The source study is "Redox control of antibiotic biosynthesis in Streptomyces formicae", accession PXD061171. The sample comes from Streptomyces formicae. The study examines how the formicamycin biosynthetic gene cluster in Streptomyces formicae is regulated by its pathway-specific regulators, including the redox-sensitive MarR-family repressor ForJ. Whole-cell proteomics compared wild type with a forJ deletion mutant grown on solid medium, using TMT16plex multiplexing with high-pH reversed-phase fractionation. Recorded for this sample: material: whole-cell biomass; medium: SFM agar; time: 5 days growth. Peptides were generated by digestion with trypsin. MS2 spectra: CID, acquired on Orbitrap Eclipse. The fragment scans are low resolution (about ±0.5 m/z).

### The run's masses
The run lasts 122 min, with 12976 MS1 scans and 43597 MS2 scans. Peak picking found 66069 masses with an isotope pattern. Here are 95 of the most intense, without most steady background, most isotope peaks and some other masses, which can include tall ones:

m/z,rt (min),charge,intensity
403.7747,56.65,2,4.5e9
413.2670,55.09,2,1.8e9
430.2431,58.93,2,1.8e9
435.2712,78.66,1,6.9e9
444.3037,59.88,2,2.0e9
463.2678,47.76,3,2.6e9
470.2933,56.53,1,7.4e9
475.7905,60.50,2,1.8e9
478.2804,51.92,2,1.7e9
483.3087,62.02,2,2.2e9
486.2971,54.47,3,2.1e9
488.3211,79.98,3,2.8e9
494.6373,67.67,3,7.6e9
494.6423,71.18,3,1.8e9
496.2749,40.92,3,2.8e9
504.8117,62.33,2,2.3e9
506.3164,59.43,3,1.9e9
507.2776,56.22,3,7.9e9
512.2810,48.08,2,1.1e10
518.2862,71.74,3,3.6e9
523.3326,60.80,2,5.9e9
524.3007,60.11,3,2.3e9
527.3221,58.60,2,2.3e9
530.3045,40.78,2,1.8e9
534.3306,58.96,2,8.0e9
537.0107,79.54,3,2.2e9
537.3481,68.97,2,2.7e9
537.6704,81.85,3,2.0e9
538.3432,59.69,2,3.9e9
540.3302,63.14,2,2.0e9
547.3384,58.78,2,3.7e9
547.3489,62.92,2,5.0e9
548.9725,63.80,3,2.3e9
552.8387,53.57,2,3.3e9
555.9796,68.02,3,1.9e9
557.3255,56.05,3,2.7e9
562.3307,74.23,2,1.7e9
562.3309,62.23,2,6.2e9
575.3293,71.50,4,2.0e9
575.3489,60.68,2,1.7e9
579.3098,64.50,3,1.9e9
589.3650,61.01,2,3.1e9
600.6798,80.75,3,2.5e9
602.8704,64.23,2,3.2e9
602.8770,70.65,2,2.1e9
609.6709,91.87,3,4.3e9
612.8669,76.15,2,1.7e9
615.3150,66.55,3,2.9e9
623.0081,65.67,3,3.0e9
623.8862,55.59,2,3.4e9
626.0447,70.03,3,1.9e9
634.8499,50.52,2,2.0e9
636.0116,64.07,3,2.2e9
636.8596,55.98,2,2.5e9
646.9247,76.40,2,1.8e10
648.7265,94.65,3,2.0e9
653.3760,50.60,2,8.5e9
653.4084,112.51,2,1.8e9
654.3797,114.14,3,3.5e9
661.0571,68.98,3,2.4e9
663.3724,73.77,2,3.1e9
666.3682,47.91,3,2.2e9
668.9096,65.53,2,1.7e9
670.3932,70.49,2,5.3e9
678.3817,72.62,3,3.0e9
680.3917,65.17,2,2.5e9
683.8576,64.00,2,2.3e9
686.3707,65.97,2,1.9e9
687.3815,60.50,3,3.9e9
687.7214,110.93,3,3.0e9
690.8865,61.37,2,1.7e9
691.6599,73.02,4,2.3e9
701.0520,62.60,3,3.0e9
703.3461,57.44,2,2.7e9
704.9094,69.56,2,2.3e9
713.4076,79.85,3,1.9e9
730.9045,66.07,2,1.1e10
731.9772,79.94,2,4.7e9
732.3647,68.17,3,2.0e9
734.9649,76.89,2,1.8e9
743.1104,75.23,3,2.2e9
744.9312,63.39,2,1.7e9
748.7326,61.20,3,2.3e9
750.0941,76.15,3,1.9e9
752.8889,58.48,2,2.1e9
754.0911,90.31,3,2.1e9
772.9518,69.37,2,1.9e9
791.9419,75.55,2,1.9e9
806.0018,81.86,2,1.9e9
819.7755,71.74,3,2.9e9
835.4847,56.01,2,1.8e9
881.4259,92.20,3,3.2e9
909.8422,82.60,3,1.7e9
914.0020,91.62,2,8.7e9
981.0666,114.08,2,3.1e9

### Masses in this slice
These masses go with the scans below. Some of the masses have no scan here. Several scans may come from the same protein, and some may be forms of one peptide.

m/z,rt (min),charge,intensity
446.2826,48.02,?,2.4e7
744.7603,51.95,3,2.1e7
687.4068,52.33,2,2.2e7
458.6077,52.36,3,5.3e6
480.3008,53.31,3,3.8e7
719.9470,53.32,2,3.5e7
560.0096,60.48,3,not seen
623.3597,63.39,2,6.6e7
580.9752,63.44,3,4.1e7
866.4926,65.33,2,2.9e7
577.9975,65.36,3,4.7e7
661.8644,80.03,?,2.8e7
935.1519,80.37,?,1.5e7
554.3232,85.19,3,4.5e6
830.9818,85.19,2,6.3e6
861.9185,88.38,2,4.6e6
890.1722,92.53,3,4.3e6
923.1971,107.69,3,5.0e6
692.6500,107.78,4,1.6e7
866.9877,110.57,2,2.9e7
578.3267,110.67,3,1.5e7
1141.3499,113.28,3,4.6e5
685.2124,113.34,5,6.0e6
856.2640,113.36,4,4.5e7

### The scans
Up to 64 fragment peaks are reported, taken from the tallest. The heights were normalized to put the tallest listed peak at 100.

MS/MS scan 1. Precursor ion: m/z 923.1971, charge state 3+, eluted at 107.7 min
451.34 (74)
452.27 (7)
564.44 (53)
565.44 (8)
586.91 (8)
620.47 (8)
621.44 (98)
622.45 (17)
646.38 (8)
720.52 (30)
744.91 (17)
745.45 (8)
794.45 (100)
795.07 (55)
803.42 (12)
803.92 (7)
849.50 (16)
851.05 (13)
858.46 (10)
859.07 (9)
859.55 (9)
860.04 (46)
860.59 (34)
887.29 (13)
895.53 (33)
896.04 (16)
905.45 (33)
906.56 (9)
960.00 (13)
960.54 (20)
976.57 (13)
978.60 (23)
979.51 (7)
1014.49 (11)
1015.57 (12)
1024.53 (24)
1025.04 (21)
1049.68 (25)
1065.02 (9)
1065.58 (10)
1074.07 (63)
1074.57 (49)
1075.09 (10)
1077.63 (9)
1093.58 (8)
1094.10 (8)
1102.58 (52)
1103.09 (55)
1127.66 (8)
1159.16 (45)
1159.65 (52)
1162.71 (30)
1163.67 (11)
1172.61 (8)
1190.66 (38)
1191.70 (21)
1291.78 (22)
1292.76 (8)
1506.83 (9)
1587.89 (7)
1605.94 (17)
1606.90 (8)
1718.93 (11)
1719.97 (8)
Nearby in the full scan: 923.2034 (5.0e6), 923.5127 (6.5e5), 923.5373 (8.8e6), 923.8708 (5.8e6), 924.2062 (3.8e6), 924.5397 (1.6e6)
Identified fragments: y1 +K(+304.21) = 451.34, y2 +L = 564.44, y3 +G = 621.44, y4 +V = 720.52, y5 +E = 849.50, y6 +E = 978.60, y7 +A = 1049.68, y8 +I = 1162.71, b3 +(+304.21)-AML = 620.47, b6 +GDI = 905.45, b7 +A = 976.57, b8 +T = 1077.63, b9 +L = 1190.66, b10 +T = 1291.78, b10(2+) = 646.38, b13 +GGT = 1506.83, b14 +V = 1605.94, b14(2+) = 803.42, b15 +I = 1718.93, b15(2+) = 860.04, b16(2+) +A = 895.53, b17(2+) +E = 960.00, b18(2+) +E = 1024.53, b19(2+) +V = 1074.07, b20(2+) +G = 1103.09, b21(2+) +L = 1159.16, b9-18 = 1172.61, b13-18(2+) = 744.91, b14-18 = 1587.89, b14-18(2+) = 794.45, b15-18(2+) = 851.05, b18-18(2+) = 1015.57, b20-18(2+) = 1093.58, y1 isotope = 452.27, y2 isotope = 565.44, y3 isotope = 622.45, b6 isotope = 906.56, y6 isotope = 979.51, y8 isotope = 1163.67, b9 isotope = 1191.70, b10 isotope = 1292.76, b14 isotope = 1606.90, b15 isotope = 1719.97
Plausible peptides:
- (+304.21)-AMLGDIATLTGGTVIAEEVGLK(+304.21), confident, 99%

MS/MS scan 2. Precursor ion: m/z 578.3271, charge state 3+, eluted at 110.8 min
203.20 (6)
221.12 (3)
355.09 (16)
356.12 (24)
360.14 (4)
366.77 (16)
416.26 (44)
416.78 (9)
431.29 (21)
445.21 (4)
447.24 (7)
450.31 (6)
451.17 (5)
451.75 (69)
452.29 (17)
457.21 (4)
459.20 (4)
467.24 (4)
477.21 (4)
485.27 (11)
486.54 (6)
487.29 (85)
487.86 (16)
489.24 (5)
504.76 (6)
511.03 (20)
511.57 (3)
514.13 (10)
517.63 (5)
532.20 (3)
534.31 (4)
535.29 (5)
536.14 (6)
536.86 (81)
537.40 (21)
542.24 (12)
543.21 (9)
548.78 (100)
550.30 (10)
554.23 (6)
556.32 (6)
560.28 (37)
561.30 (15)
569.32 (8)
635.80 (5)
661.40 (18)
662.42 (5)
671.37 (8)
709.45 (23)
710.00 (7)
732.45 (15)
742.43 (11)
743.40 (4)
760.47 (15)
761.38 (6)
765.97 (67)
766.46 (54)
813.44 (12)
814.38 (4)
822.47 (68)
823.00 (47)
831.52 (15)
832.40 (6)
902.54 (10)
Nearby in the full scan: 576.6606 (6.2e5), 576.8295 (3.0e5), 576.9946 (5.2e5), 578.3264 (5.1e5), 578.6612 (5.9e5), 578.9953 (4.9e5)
Identified fragments: y2 +LA = 203.20, y4 +EL = 445.21, y7 +VSE = 760.47, b5 = 732.45, b5(2+) = 366.77, b7(2+) +VA = 451.75, b8(2+) +A = 487.29, b9(2+) +V = 536.86, b12(2+) +SEE = 709.45, b13(2+) +L = 765.97, b14(2+) +L = 822.47, y5-18 = 556.32, y7-18 = 742.43, b6(2+) or y8(2+) = 416.26, y6 or b4 = 661.40, y8 or b6 = 831.52, y9 or b7 = 902.54, y7-18 isotope = 743.40, y7 isotope = 761.38
Plausible peptides:
- (+304.21)-GIDAAVAAVSEELLA, fairly confident, 90%

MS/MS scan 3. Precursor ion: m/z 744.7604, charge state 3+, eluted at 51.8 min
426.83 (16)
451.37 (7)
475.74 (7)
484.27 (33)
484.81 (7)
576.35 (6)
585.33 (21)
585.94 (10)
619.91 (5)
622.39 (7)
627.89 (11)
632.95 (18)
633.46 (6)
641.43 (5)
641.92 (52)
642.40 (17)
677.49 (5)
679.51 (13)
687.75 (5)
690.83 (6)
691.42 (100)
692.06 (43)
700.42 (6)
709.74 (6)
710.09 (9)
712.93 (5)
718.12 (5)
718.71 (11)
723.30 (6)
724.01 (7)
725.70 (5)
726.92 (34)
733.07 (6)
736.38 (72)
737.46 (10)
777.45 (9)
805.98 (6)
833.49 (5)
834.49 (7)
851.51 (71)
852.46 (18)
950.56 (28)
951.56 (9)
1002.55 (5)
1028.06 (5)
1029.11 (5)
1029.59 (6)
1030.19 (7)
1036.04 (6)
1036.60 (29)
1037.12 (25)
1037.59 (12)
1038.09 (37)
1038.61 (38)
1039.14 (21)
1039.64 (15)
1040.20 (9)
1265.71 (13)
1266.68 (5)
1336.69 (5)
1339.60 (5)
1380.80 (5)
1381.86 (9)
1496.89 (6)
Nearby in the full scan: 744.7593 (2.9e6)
Identified fragments: y1 +K(+304.21) = 451.37, y3 +GN = 622.39, y4 +G = 679.51, y5 +G = 736.38, y6 +D = 851.51, y7 +V = 950.56, y7(2+) = 475.74, y10 +TTI = 1265.71, y11 +D = 1380.80, y11(2+) = 690.83, b3(2+) +(+304.21)-K(+304.21)DD = 484.27, b5(2+) +TT = 585.33, b6(2+) +I = 641.92, b7 +V = 1381.86, b8 +D = 1496.89, b9(2+) +G = 777.45, b10(2+) +G = 805.98, y6-18 = 833.49, b6-18(2+) = 632.95, y7 isotope = 951.56, y10 isotope = 1266.68
Plausible peptides:
- (+304.21)-K(+304.21)DDTTIVDGGGNK(+304.21), confident, 99%

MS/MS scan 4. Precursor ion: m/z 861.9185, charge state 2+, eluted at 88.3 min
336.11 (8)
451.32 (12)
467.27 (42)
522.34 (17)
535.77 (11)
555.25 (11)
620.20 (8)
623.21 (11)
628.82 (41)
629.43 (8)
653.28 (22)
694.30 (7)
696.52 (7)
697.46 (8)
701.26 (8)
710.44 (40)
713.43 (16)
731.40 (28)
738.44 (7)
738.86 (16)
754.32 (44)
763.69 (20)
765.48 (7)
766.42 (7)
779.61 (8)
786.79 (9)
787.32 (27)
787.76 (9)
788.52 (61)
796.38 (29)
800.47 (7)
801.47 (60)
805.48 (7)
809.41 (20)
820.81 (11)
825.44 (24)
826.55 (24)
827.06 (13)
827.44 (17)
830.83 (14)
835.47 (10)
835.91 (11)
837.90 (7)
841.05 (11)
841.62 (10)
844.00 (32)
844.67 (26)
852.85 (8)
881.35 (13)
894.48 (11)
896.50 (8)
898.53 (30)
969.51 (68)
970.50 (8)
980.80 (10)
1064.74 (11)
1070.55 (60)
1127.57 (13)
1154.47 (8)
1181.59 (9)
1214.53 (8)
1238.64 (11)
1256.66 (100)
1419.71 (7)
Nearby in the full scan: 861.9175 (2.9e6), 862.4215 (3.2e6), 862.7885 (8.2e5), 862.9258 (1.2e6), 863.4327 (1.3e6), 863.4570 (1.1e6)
Identified fragments: y4 = 467.27, y6 +GE = 653.28, y7 +T = 754.32, y8 +A = 825.44, y9 +A = 896.50, y12 +GFN = 1214.53, b4 = 713.43, b5 +N = 827.44, b6 +A = 898.53, b7 +A = 969.51, b8 +T = 1070.55, b9 +G = 1127.57, b10 +E = 1256.66, b11 +Y = 1419.71, b5-18 = 809.41, b10-18 = 1238.64, p-18(2+) = 852.85, b7 isotope = 970.50
Plausible peptides:
- (+304.21)-GFGFNAATGEYGDL, confident, 99%

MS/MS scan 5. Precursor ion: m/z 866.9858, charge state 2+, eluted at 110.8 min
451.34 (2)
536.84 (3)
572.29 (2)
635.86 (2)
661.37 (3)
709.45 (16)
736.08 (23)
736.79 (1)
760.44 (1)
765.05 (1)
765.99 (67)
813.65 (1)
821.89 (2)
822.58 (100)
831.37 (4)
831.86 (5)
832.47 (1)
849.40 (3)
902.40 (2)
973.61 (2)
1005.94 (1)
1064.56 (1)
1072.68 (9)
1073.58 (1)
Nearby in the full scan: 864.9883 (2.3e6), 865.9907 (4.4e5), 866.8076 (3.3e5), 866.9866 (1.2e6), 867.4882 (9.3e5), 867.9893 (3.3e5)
Identified fragments: b8 = 973.61, y11 or b9 = 1072.68
Plausible peptides:
- (+304.21)-GIDAAVAAVSEELLA, fairly confident, 90%

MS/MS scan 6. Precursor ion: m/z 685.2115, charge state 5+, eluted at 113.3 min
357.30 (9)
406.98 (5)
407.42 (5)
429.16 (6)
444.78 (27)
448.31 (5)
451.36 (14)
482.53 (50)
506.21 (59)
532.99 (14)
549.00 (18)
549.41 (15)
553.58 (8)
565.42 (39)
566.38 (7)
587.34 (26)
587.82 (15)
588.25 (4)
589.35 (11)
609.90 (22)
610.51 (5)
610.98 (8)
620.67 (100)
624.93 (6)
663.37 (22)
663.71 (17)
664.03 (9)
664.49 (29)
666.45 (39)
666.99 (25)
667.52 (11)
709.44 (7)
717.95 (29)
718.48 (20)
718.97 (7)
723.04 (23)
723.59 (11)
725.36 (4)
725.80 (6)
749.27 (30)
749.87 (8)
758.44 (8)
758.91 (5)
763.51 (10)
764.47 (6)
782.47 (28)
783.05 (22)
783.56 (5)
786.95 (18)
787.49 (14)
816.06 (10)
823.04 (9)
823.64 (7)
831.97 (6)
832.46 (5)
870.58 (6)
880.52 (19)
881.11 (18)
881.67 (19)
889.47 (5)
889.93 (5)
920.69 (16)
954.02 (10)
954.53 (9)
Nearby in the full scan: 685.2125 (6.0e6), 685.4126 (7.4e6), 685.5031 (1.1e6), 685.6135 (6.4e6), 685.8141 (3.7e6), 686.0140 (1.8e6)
Identified fragments: y1 +K(+304.21) = 451.36, y2 +N = 565.42, y3 +V = 664.49, y4 +V = 763.51, y7(2+) +STL = 532.99, y9(2+) +AL = 624.93, y11(2+) +GE = 717.95, y12(2+) +E = 782.47, y13(2+) +V = 831.97, y14(2+) +D = 889.47, y15(2+) +E = 954.02, b3(2+) +(+304.21)-ASK(+304.21) = 448.31, b5(2+) +PL = 553.58, b6(2+) +L = 609.90, b7(2+) +I = 666.45, b8(2+) +I = 723.04, b10(2+) or y13-18(2+) = 823.04, b11(2+) or y14-18(2+) = 880.52, y2 isotope = 566.38, y4 isotope = 764.47
Plausible peptides:
- (+304.21)-ASK(+304.21)PLLIIAEDVEGEALSTLVVNK(+304.21), confident, 99%

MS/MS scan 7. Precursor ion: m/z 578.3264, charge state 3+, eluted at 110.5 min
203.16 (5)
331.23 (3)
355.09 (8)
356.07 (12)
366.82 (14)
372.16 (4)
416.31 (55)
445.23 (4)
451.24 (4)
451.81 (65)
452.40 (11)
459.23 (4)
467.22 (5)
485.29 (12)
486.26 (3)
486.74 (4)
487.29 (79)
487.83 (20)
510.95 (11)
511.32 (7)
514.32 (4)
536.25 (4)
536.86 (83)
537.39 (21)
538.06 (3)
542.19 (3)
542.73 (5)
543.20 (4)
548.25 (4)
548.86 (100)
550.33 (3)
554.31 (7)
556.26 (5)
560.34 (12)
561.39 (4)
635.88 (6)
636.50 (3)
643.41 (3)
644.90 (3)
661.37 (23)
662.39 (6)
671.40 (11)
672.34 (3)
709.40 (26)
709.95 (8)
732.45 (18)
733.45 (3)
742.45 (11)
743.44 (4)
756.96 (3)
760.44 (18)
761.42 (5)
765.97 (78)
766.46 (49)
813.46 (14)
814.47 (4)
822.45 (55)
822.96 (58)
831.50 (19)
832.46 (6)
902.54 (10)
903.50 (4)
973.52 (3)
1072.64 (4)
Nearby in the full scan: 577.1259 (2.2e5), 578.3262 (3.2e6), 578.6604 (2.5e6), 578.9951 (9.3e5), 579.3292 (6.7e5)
The same precursor as scan 2 and at about the same time. Shared peaks include scan 2's b8(2+), b9(2+), b12(2+), b13(2+), b14(2+), y2, y4 and y7.
Identified fragments: y2 +LA = 203.16, y4 +EL = 445.23, y7 +VSE = 760.44, b5 = 732.45, b5(2+) = 366.82, b7(2+) +VA = 451.81, b8 +A = 973.52, b8(2+) = 487.29, b9(2+) +V = 536.86, b11(2+) +SE = 644.90, b12(2+) +E = 709.40, b13(2+) +L = 765.97, b14(2+) +L = 822.96, y5-18 = 556.26, y7-18 = 742.45, b11-18(2+) = 635.88, b13-18(2+) = 756.96, b6(2+) or y8(2+) = 416.31, y6 or b4 = 661.37, y8 or b6 = 831.50, y9 or b7 = 902.54, b5 isotope = 733.45, y7-18 isotope = 743.44, y7 isotope = 761.42
Plausible peptides:
- (+304.21)-GIDAAVAAVSEELLA, fairly confident, 90%

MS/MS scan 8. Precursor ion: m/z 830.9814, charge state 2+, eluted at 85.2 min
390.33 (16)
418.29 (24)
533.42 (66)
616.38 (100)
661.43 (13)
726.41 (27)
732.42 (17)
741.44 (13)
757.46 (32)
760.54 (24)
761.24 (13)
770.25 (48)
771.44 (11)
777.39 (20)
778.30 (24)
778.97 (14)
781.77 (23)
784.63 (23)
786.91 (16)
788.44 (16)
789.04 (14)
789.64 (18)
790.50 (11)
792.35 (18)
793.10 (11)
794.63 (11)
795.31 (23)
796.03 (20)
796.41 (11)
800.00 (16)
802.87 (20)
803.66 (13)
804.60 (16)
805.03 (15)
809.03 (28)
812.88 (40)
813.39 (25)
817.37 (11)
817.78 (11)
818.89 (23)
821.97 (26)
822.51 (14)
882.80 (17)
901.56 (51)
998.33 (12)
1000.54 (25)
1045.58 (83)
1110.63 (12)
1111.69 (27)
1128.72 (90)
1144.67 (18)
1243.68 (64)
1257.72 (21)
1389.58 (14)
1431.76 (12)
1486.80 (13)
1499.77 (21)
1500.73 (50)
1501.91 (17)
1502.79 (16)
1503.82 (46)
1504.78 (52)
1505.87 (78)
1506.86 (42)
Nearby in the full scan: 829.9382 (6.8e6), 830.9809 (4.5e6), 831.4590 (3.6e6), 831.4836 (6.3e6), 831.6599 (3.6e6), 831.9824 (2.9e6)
Identified fragments: y6 = 616.38, y9 +GLD = 901.56, y10 +V = 1000.54, y11 +Q = 1128.72, y12 +D = 1243.68, b1 +(+304.21)-I = 418.29, b2 +D = 533.42, b3 +Q = 661.43, b4 +V = 760.54, b5 +G = 817.37, b7 +LD = 1045.58, b8 +V = 1144.67, b9 +L = 1257.72, b12 +GTA = 1486.80, y11-18 = 1110.63, a1 = 390.33, a4 = 732.42, p-18(2+) = 821.97
Plausible peptides:
- (+304.21)-IDQVGLDVLGTAR, confident, 99%

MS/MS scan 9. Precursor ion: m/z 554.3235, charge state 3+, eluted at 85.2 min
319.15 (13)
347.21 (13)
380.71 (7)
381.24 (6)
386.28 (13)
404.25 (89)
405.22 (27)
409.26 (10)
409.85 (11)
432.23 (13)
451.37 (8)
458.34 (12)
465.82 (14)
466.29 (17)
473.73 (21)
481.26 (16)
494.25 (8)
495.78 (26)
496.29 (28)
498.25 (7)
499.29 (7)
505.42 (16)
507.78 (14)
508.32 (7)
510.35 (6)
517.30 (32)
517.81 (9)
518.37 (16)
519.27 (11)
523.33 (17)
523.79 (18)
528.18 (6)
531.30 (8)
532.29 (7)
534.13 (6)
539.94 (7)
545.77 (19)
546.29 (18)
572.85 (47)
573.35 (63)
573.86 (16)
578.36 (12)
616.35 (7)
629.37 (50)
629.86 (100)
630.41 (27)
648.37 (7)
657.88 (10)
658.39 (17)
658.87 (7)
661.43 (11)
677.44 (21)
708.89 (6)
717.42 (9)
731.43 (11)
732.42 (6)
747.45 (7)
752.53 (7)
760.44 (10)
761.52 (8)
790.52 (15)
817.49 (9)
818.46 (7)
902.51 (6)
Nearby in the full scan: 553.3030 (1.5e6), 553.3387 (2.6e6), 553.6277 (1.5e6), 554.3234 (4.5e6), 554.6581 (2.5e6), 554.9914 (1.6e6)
The same neutral mass as scan 8, in a different charge state and at about the same time. Recurring here: scan 8's b3, b4, b5 and y6.
Identified fragments: y3 +TAR = 347.21, y4 +G = 404.25, y5 +L = 517.30, y6 +V = 616.35, y7 +D = 731.43, y9(2+) +GL = 451.37, b3 +(+304.21)-IDQ = 661.43, b4 +V = 760.44, b5 +G = 817.49, b6(2+) +L = 465.82, b7(2+) +D = 523.33, b8(2+) +V = 572.85, b9(2+) +L = 629.86, b10(2+) +G = 657.88, a2 = 505.42, y4 isotope = 405.22, y7 isotope = 732.42
Plausible peptides:
- (+304.21)-IDQVGLDVLGTAR, confident, 99%

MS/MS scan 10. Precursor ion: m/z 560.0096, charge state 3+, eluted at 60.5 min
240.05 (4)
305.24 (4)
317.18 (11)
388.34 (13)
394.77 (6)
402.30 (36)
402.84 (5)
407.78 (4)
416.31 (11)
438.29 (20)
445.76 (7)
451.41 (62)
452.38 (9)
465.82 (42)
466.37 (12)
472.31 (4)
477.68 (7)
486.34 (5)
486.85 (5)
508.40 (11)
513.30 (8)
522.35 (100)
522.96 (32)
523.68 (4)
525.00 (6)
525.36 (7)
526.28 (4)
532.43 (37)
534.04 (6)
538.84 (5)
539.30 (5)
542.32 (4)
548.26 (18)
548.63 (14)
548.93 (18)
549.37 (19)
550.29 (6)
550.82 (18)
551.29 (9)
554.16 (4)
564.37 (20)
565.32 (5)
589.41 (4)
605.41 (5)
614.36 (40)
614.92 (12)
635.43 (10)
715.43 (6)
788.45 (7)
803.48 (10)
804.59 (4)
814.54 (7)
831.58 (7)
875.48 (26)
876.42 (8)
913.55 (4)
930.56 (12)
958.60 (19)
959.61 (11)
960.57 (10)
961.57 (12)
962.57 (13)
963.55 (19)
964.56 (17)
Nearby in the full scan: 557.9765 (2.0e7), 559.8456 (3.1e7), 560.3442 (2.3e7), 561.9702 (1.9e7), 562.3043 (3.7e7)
Identified fragments: y1 +K(+304.21) = 451.41, y2 +L = 564.37, y3 +A = 635.43, y5 +PA = 803.48, y5(2+) = 402.30, y6(2+) +S = 445.76, y7 +A = 961.57, b3 +(+304.21)-NVA = 589.41, b6 +AGA = 788.45, b6(2+) = 394.77, b7 +S = 875.48, b7(2+) = 438.29, b8(2+) +P = 486.85, b9(2+) +A = 522.35, b11(2+) +AL = 614.36, b9-18(2+) = 513.30, b10-18(2+) = 548.93, y1 isotope = 452.38, y2 isotope = 565.32, y5 isotope = 804.59, b7 isotope = 876.42
Plausible peptides:
- (+304.21)-NVAAGASPAALK(+304.21), confident, 99%

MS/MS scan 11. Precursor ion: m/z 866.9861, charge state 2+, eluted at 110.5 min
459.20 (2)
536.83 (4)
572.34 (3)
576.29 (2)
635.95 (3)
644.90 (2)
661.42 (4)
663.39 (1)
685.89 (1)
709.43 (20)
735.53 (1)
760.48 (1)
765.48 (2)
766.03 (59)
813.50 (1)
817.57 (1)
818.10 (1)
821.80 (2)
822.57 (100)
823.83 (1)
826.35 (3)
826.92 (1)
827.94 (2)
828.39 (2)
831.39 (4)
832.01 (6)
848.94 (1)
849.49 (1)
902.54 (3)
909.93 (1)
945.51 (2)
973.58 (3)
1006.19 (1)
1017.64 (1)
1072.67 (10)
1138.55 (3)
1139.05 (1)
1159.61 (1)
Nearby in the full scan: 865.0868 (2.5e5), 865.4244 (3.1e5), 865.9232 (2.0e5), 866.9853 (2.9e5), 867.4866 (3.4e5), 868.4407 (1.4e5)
Identified fragments: b8 = 973.58, b3-18 = 572.34, y11 or b9 = 1072.67
Plausible peptides:
- (+304.21)-GIDAAVAAVSEELLA, fairly confident, 90%

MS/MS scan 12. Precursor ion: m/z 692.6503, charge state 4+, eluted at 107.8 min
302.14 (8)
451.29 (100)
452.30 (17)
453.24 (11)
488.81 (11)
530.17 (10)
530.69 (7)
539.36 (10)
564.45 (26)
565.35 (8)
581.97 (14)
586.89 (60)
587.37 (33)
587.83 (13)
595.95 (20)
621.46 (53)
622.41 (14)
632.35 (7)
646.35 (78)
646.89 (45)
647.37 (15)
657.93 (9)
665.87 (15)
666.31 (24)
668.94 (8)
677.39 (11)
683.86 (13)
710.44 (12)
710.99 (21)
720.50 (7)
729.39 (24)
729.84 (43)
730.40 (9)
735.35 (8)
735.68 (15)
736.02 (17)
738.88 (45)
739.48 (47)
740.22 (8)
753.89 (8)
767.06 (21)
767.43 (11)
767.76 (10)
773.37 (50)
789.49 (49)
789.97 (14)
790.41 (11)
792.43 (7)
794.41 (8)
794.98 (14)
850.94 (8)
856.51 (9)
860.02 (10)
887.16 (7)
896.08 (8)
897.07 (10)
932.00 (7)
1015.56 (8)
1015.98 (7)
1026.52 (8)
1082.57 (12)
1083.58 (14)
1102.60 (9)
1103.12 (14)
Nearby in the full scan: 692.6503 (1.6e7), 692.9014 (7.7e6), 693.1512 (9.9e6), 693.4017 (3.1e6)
The same neutral mass as scan 1, in a different charge state and at about the same time. Recurring here: that scan's b15(2+), b20(2+), y1, y2, y3 and y4.
Identified fragments: y1 +K(+304.21) = 451.29, y2 +L = 564.45, y3 +G = 621.46, y4 +V = 720.50, y8(2+) = 581.97, y11(2+) +GTV = 710.44, y12(2+) +G = 738.88, y13(2+) +T = 789.49, y16(2+) +ATL = 932.00, b4 = 677.39, b5 +D = 792.43, b13(2+) = 753.89, b15(2+) +VI = 860.02, b20(2+) = 1102.60, b15-18(2+) = 850.94, y1 isotope = 452.30, y2 isotope = 565.35, y3 isotope = 622.41
Plausible peptides:
- (+304.21)-AMLGDIATLTGGTVIAEEVGLK(+304.21), confident, 99%

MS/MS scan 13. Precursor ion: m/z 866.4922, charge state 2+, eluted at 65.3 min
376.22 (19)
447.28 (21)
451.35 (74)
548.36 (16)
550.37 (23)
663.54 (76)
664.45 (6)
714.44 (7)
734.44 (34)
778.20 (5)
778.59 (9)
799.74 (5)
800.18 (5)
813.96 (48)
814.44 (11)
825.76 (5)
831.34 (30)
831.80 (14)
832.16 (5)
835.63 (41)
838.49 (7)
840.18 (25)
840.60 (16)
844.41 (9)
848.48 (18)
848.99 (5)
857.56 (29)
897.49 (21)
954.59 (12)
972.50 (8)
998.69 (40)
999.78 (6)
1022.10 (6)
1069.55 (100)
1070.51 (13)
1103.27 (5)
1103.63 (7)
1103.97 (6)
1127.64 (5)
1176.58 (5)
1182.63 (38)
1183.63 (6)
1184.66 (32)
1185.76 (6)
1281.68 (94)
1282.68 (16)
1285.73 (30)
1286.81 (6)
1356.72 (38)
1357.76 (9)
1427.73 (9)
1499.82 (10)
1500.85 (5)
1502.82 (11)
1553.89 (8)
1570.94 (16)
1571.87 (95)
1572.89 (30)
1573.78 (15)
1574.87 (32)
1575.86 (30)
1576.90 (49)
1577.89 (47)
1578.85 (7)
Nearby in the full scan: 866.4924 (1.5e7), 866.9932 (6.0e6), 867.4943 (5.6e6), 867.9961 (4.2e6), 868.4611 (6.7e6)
Identified fragments: y1 +K(+304.21) = 451.35, y2 +V = 550.37, y3 +L = 663.54, y4 +D = 778.59, y5 +G = 835.63, y6 +Y = 998.69, y7 +E = 1127.64, y8 +G = 1184.66, y9 +T = 1285.73, y10 +A = 1356.72, b1 +(+304.21)-A = 376.22, b2 +A = 447.28, b3 +T = 548.36, b5 +GE = 734.44, b6 +Y = 897.49, b7 +G = 954.59, b8 +D = 1069.55, b9 +L = 1182.63, b10 +V = 1281.68, p-18(2+) = 857.56, y3 isotope = 664.45, y6 isotope = 999.78, b8 isotope = 1070.51, b9 isotope = 1183.63, y8 isotope = 1185.76, b10 isotope = 1282.68, y9 isotope = 1286.81, y10 isotope = 1357.76
Plausible peptides:
- (+304.21)-AATGEYGDLVK(+304.21), confident, 99%

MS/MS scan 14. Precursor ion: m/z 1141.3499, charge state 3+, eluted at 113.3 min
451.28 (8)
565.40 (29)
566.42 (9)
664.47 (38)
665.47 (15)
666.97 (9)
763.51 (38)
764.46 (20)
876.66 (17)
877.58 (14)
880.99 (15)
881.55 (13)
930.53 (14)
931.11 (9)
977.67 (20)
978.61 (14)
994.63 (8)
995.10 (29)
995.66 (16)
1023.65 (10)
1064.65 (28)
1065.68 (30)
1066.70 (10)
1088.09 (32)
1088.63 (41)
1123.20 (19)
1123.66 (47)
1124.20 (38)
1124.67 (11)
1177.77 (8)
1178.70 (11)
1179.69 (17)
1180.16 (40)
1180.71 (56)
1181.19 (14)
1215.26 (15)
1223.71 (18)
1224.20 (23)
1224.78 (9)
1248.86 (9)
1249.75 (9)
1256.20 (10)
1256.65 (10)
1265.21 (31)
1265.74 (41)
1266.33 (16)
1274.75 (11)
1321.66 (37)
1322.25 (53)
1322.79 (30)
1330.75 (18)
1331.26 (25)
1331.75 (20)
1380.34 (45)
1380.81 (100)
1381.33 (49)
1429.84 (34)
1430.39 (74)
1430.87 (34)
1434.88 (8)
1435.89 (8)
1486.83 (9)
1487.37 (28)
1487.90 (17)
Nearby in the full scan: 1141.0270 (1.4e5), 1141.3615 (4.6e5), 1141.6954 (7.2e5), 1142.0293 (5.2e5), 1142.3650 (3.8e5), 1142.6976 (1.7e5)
Same neutral mass as scan 6, at another charge and at about the same time. The peaks in common include scan 6's y1, y2, y3 and y4.
Identified fragments: y1 +K(+304.21) = 451.28, y2 +N = 565.40, y3 +V = 664.47, y4 +V = 763.51, y5 +L = 876.66, y6 +T = 977.67, y7 +S = 1064.65, y8 +L = 1177.77, y9 +A = 1248.86, y11 +GE = 1434.88, b7 = 1331.75, b12(2+) = 930.53, b13(2+) +E = 994.63, b15(2+) +GE = 1088.09, b16(2+) +A = 1123.20, b17(2+) +L = 1180.16, b20(2+) +STL = 1330.75, b22(2+) +VV = 1429.84, b23(2+) +N = 1486.83, y2 isotope = 566.42, y3 isotope = 665.47, y4 isotope = 764.46, y6 isotope = 978.61, y9 isotope = 1249.75, y11 isotope = 1435.89
Plausible peptides:
- (+304.21)-ASK(+304.21)PLLIIAEDVEGEALSTLVVNK(+304.21), confident, 99%

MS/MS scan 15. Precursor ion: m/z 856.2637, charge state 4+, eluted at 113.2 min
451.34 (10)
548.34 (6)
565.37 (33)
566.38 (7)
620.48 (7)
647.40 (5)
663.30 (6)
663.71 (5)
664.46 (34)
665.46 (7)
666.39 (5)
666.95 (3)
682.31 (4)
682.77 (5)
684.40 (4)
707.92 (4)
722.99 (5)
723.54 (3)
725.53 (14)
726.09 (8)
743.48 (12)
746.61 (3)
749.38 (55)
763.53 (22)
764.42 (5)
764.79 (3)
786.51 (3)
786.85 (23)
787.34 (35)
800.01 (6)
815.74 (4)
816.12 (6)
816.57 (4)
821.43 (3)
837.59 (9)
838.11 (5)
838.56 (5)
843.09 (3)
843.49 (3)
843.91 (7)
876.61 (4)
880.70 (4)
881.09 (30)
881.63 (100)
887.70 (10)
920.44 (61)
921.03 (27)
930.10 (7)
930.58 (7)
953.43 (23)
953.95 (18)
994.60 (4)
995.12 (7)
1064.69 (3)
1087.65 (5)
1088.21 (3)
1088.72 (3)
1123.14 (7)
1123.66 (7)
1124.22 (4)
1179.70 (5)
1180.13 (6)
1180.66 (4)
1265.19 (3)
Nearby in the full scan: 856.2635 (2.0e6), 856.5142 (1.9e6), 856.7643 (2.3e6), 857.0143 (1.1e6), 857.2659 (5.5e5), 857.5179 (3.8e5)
Same neutral mass as scan 14, in a different charge state and at about the same time. Recurring here: scan 14's b16(2+), b17(2+), y1, y2, y3, y4, y5 and y7.
Identified fragments: y1 +K(+304.21) = 451.34, y2 +N = 565.37, y3 +V = 664.46, y4 +V = 763.53, y5 +L = 876.61, y7 +ST = 1064.69, y15(2+) = 953.95, b12(2+) = 930.10, b13(2+) +E = 994.60, b16(2+) +GEA = 1123.14, b17(2+) +L = 1179.70, b12-18(2+) = 921.03, y2 isotope = 566.38, y3 isotope = 665.46, y4 isotope = 764.42
Plausible peptides:
- (+304.21)-ASK(+304.21)PLLIIAEDVEGEALSTLVVNK(+304.21), confident, 99%

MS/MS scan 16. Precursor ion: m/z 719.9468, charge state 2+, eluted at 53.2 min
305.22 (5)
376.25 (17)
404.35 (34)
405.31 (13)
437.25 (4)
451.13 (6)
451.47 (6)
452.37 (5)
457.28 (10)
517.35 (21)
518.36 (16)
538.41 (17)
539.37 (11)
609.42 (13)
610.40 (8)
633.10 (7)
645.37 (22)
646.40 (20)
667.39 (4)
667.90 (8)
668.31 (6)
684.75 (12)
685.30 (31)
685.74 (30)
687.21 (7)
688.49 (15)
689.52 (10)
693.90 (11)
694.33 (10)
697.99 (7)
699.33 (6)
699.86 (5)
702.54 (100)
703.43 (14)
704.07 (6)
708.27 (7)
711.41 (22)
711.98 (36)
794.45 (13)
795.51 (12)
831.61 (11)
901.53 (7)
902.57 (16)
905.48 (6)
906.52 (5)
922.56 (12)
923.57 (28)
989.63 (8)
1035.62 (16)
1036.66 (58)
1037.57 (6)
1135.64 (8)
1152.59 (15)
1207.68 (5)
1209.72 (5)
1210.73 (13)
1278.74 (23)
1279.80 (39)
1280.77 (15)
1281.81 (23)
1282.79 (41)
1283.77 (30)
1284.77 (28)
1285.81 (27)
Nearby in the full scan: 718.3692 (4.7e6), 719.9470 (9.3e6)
Identified fragments: y1 +K(+304.21) = 451.47, y2 +S = 538.41, y3 +A = 609.42, y5 +AN = 794.45, y6 +Q = 922.56, y7 +I = 1035.62, b1 +(+304.21)-V = 404.35, b2 +I = 517.35, b3 +Q = 645.37, b6 +ANA = 901.53, y6-17 = 905.48, b4-17 = 699.33, a1 = 376.25, a4 = 688.49, b1 isotope = 405.31
Plausible peptides:
- (+304.21)-VIQANASK(+304.21), confident, 99%

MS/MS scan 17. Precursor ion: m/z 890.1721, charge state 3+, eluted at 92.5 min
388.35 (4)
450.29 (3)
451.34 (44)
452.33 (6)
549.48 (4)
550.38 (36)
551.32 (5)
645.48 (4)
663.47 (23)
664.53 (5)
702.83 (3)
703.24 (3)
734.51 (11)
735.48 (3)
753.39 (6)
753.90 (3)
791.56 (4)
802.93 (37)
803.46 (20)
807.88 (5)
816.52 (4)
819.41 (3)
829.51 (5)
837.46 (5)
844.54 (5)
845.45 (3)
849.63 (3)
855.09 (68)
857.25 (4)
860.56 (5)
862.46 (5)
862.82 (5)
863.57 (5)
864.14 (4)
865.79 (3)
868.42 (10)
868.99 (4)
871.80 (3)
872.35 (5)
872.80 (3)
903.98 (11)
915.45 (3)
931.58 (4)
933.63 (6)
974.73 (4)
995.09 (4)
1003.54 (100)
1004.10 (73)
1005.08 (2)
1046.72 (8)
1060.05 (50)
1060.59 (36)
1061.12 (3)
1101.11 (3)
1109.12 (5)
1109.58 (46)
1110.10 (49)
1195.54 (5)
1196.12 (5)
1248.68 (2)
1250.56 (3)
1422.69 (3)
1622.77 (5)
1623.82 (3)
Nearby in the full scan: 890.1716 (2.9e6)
Identified fragments: y1 +K(+304.21) = 451.34, y2 +V = 550.38, y3 +L = 663.47, y4 +A = 734.51, y6 +AQ = 933.63, y7 +L = 1046.72, b5 = 819.41, b10 = 1250.56, b12 +TA = 1422.69, b14 +TV = 1622.77, b15(2+) +L = 868.42, b16(2+) +A = 903.98, b18(2+) +QA = 1003.54, b19(2+) +L = 1060.05, b20(2+) +V = 1109.58, y3-18 = 645.48, y5-18 = 844.54, b12-18(2+) = 702.83, b13-18(2+) = 753.39, b14-18(2+) = 802.93, y1 isotope = 452.33, y2 isotope = 551.32, y3 isotope = 664.53, y4 isotope = 735.48, b14 isotope = 1623.82
Plausible peptides:
- (+304.21)-TNDIAGDGTTTATVLAQALVK(+304.21), confident, 99%

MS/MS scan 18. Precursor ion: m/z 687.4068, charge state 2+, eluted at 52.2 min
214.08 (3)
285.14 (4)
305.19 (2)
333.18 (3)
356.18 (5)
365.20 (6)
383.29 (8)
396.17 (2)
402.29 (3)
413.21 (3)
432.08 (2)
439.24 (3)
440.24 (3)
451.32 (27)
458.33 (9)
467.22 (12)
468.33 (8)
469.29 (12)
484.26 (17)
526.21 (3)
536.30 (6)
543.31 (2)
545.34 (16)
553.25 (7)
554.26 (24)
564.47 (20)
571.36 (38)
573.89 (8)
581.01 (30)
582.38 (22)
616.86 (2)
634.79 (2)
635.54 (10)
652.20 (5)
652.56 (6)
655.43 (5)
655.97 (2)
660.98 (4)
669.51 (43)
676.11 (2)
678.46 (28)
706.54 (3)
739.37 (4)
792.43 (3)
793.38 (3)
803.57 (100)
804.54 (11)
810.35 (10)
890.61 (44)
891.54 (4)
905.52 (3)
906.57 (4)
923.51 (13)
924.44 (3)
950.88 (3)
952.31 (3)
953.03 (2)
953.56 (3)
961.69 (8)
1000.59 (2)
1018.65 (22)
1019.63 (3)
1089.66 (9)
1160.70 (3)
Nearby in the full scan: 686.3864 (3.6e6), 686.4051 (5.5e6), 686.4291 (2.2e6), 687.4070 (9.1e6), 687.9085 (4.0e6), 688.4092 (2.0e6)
Against scan 10, this peptide measures about 304.21 Da lighter. The peaks in common include scan 10's y1, y2, y3, y5 and y7. Moved by the same mass: that scan's b3 to 285.14, b6 to 484.26, b7 to 571.36.
Identified fragments: y1 +K(+304.21) = 451.32, y2 +L = 564.47, y3 +A = 635.54, y4 +A = 706.54, y5 +P = 803.57, y6 +S = 890.61, y7 +A = 961.69, y8 +G = 1018.65, y9 +A = 1089.66, y9(2+) = 545.34, y10 +A = 1160.70, y10(2+) = 581.01, b2 +NV = 214.08, b3 +A = 285.14, b4 +A = 356.18, b5 +G = 413.21, b6 +A = 484.26, b7 +S = 571.36, b9 +PA = 739.37, b10 +A = 810.35, b11 +L = 923.51, y8-18 = 1000.59, b5-17 = 396.17, b6-17 = 467.22, b7-18 = 553.25, b7-17 = 554.26, b10-18 = 792.43, b11-18 = 905.52, b11-17 = 906.57, a7 = 543.31, p-18(2+) = 678.46, y5 isotope = 804.54, y6 isotope = 891.54, b11 isotope = 924.44, y8 isotope = 1019.63
Plausible peptides:
- NVAAGASPAALK(+304.21), confident, 99%

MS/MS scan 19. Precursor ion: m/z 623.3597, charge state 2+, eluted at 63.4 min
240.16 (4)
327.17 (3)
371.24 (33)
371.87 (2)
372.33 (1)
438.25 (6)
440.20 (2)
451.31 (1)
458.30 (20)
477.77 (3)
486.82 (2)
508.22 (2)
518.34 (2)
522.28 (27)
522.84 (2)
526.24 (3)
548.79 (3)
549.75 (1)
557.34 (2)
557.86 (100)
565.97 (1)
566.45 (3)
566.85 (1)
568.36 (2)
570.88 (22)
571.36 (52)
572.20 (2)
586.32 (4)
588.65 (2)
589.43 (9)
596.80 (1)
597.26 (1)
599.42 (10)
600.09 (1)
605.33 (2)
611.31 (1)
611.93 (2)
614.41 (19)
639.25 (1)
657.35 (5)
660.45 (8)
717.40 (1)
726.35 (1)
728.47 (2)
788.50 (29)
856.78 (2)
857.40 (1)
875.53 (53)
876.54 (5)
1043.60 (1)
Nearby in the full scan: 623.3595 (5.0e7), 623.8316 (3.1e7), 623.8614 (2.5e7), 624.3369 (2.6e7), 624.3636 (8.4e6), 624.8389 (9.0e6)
Against scan 10, this peptide measures about 432.30 Da lighter. The peaks in common include that scan's b3, b6 and b7. Moved by the same mass: scan 10's y5 to 371.24 (y4 here).
Identified fragments: y4 = 371.24, y5 +S = 458.30, y7 +GA = 586.32, y8 +A = 657.35, b2 +(+304.21)-NV = 518.34, b3 +A = 589.43, b4 +A = 660.45, b6 +GA = 788.50, b7 +S = 875.53, b3-18 = 571.36, p-18(2+) = 614.41, b3-18 isotope = 572.20, b7 isotope = 876.54
Plausible peptides:
- (+304.21)-NVAAGASPAAL, confident, 99%

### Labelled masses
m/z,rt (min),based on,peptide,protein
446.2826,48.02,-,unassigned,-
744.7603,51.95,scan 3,(+304.21)-K(+304.21)DDTTIVDGGGNK(+304.21),groEL
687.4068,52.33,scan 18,NVAAGASPAALK(+304.21),groEL
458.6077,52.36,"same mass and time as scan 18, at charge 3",NVAAGASPAALK(+304.21),groEL
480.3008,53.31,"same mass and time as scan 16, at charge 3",(+304.21)-VIQANASK(+304.21),groEL
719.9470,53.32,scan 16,(+304.21)-VIQANASK(+304.21),groEL
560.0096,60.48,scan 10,(+304.21)-NVAAGASPAALK(+304.21),groEL
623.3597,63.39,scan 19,(+304.21)-NVAAGASPAAL,groEL
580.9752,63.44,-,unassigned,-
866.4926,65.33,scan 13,(+304.21)-AATGEYGDLVK(+304.21),groEL
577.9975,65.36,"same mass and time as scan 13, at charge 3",(+304.21)-AATGEYGDLVK(+304.21),groEL
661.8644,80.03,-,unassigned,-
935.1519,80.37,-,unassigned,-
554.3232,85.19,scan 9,(+304.21)-IDQVGLDVLGTAR,groEL
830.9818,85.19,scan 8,(+304.21)-IDQVGLDVLGTAR,groEL
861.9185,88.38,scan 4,(+304.21)-GFGFNAATGEYGDL,groEL
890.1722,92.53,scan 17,(+304.21)-TNDIAGDGTTTATVLAQALVK(+304.21),groEL
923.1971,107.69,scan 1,(+304.21)-AMLGDIATLTGGTVIAEEVGLK(+304.21),groEL
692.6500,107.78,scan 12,(+304.21)-AMLGDIATLTGGTVIAEEVGLK(+304.21),groEL
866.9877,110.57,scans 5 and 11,(+304.21)-GIDAAVAAVSEELLA,groEL
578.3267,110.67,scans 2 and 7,(+304.21)-GIDAAVAAVSEELLA,groEL
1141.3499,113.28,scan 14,(+304.21)-ASK(+304.21)PLLIIAEDVEGEALSTLVVNK(+304.21),groEL
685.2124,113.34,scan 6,(+304.21)-ASK(+304.21)PLLIIAEDVEGEALSTLVVNK(+304.21),groEL
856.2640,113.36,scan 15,(+304.21)-ASK(+304.21)PLLIIAEDVEGEALSTLVVNK(+304.21),groEL

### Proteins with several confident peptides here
- Scans 1, 2, 3, 4, 5, 6, 7, 8, 9, 10, 11, 12, 13, 14, 15, 16, 17, 18 and 19: 11 peptides of Chaperonin GroEL (groEL, A0A291QDT9). These scans cover residues 80-100, 105-116, 118-132, 238-266, 287-321, 327-339 and 475-490 of its 542 residues.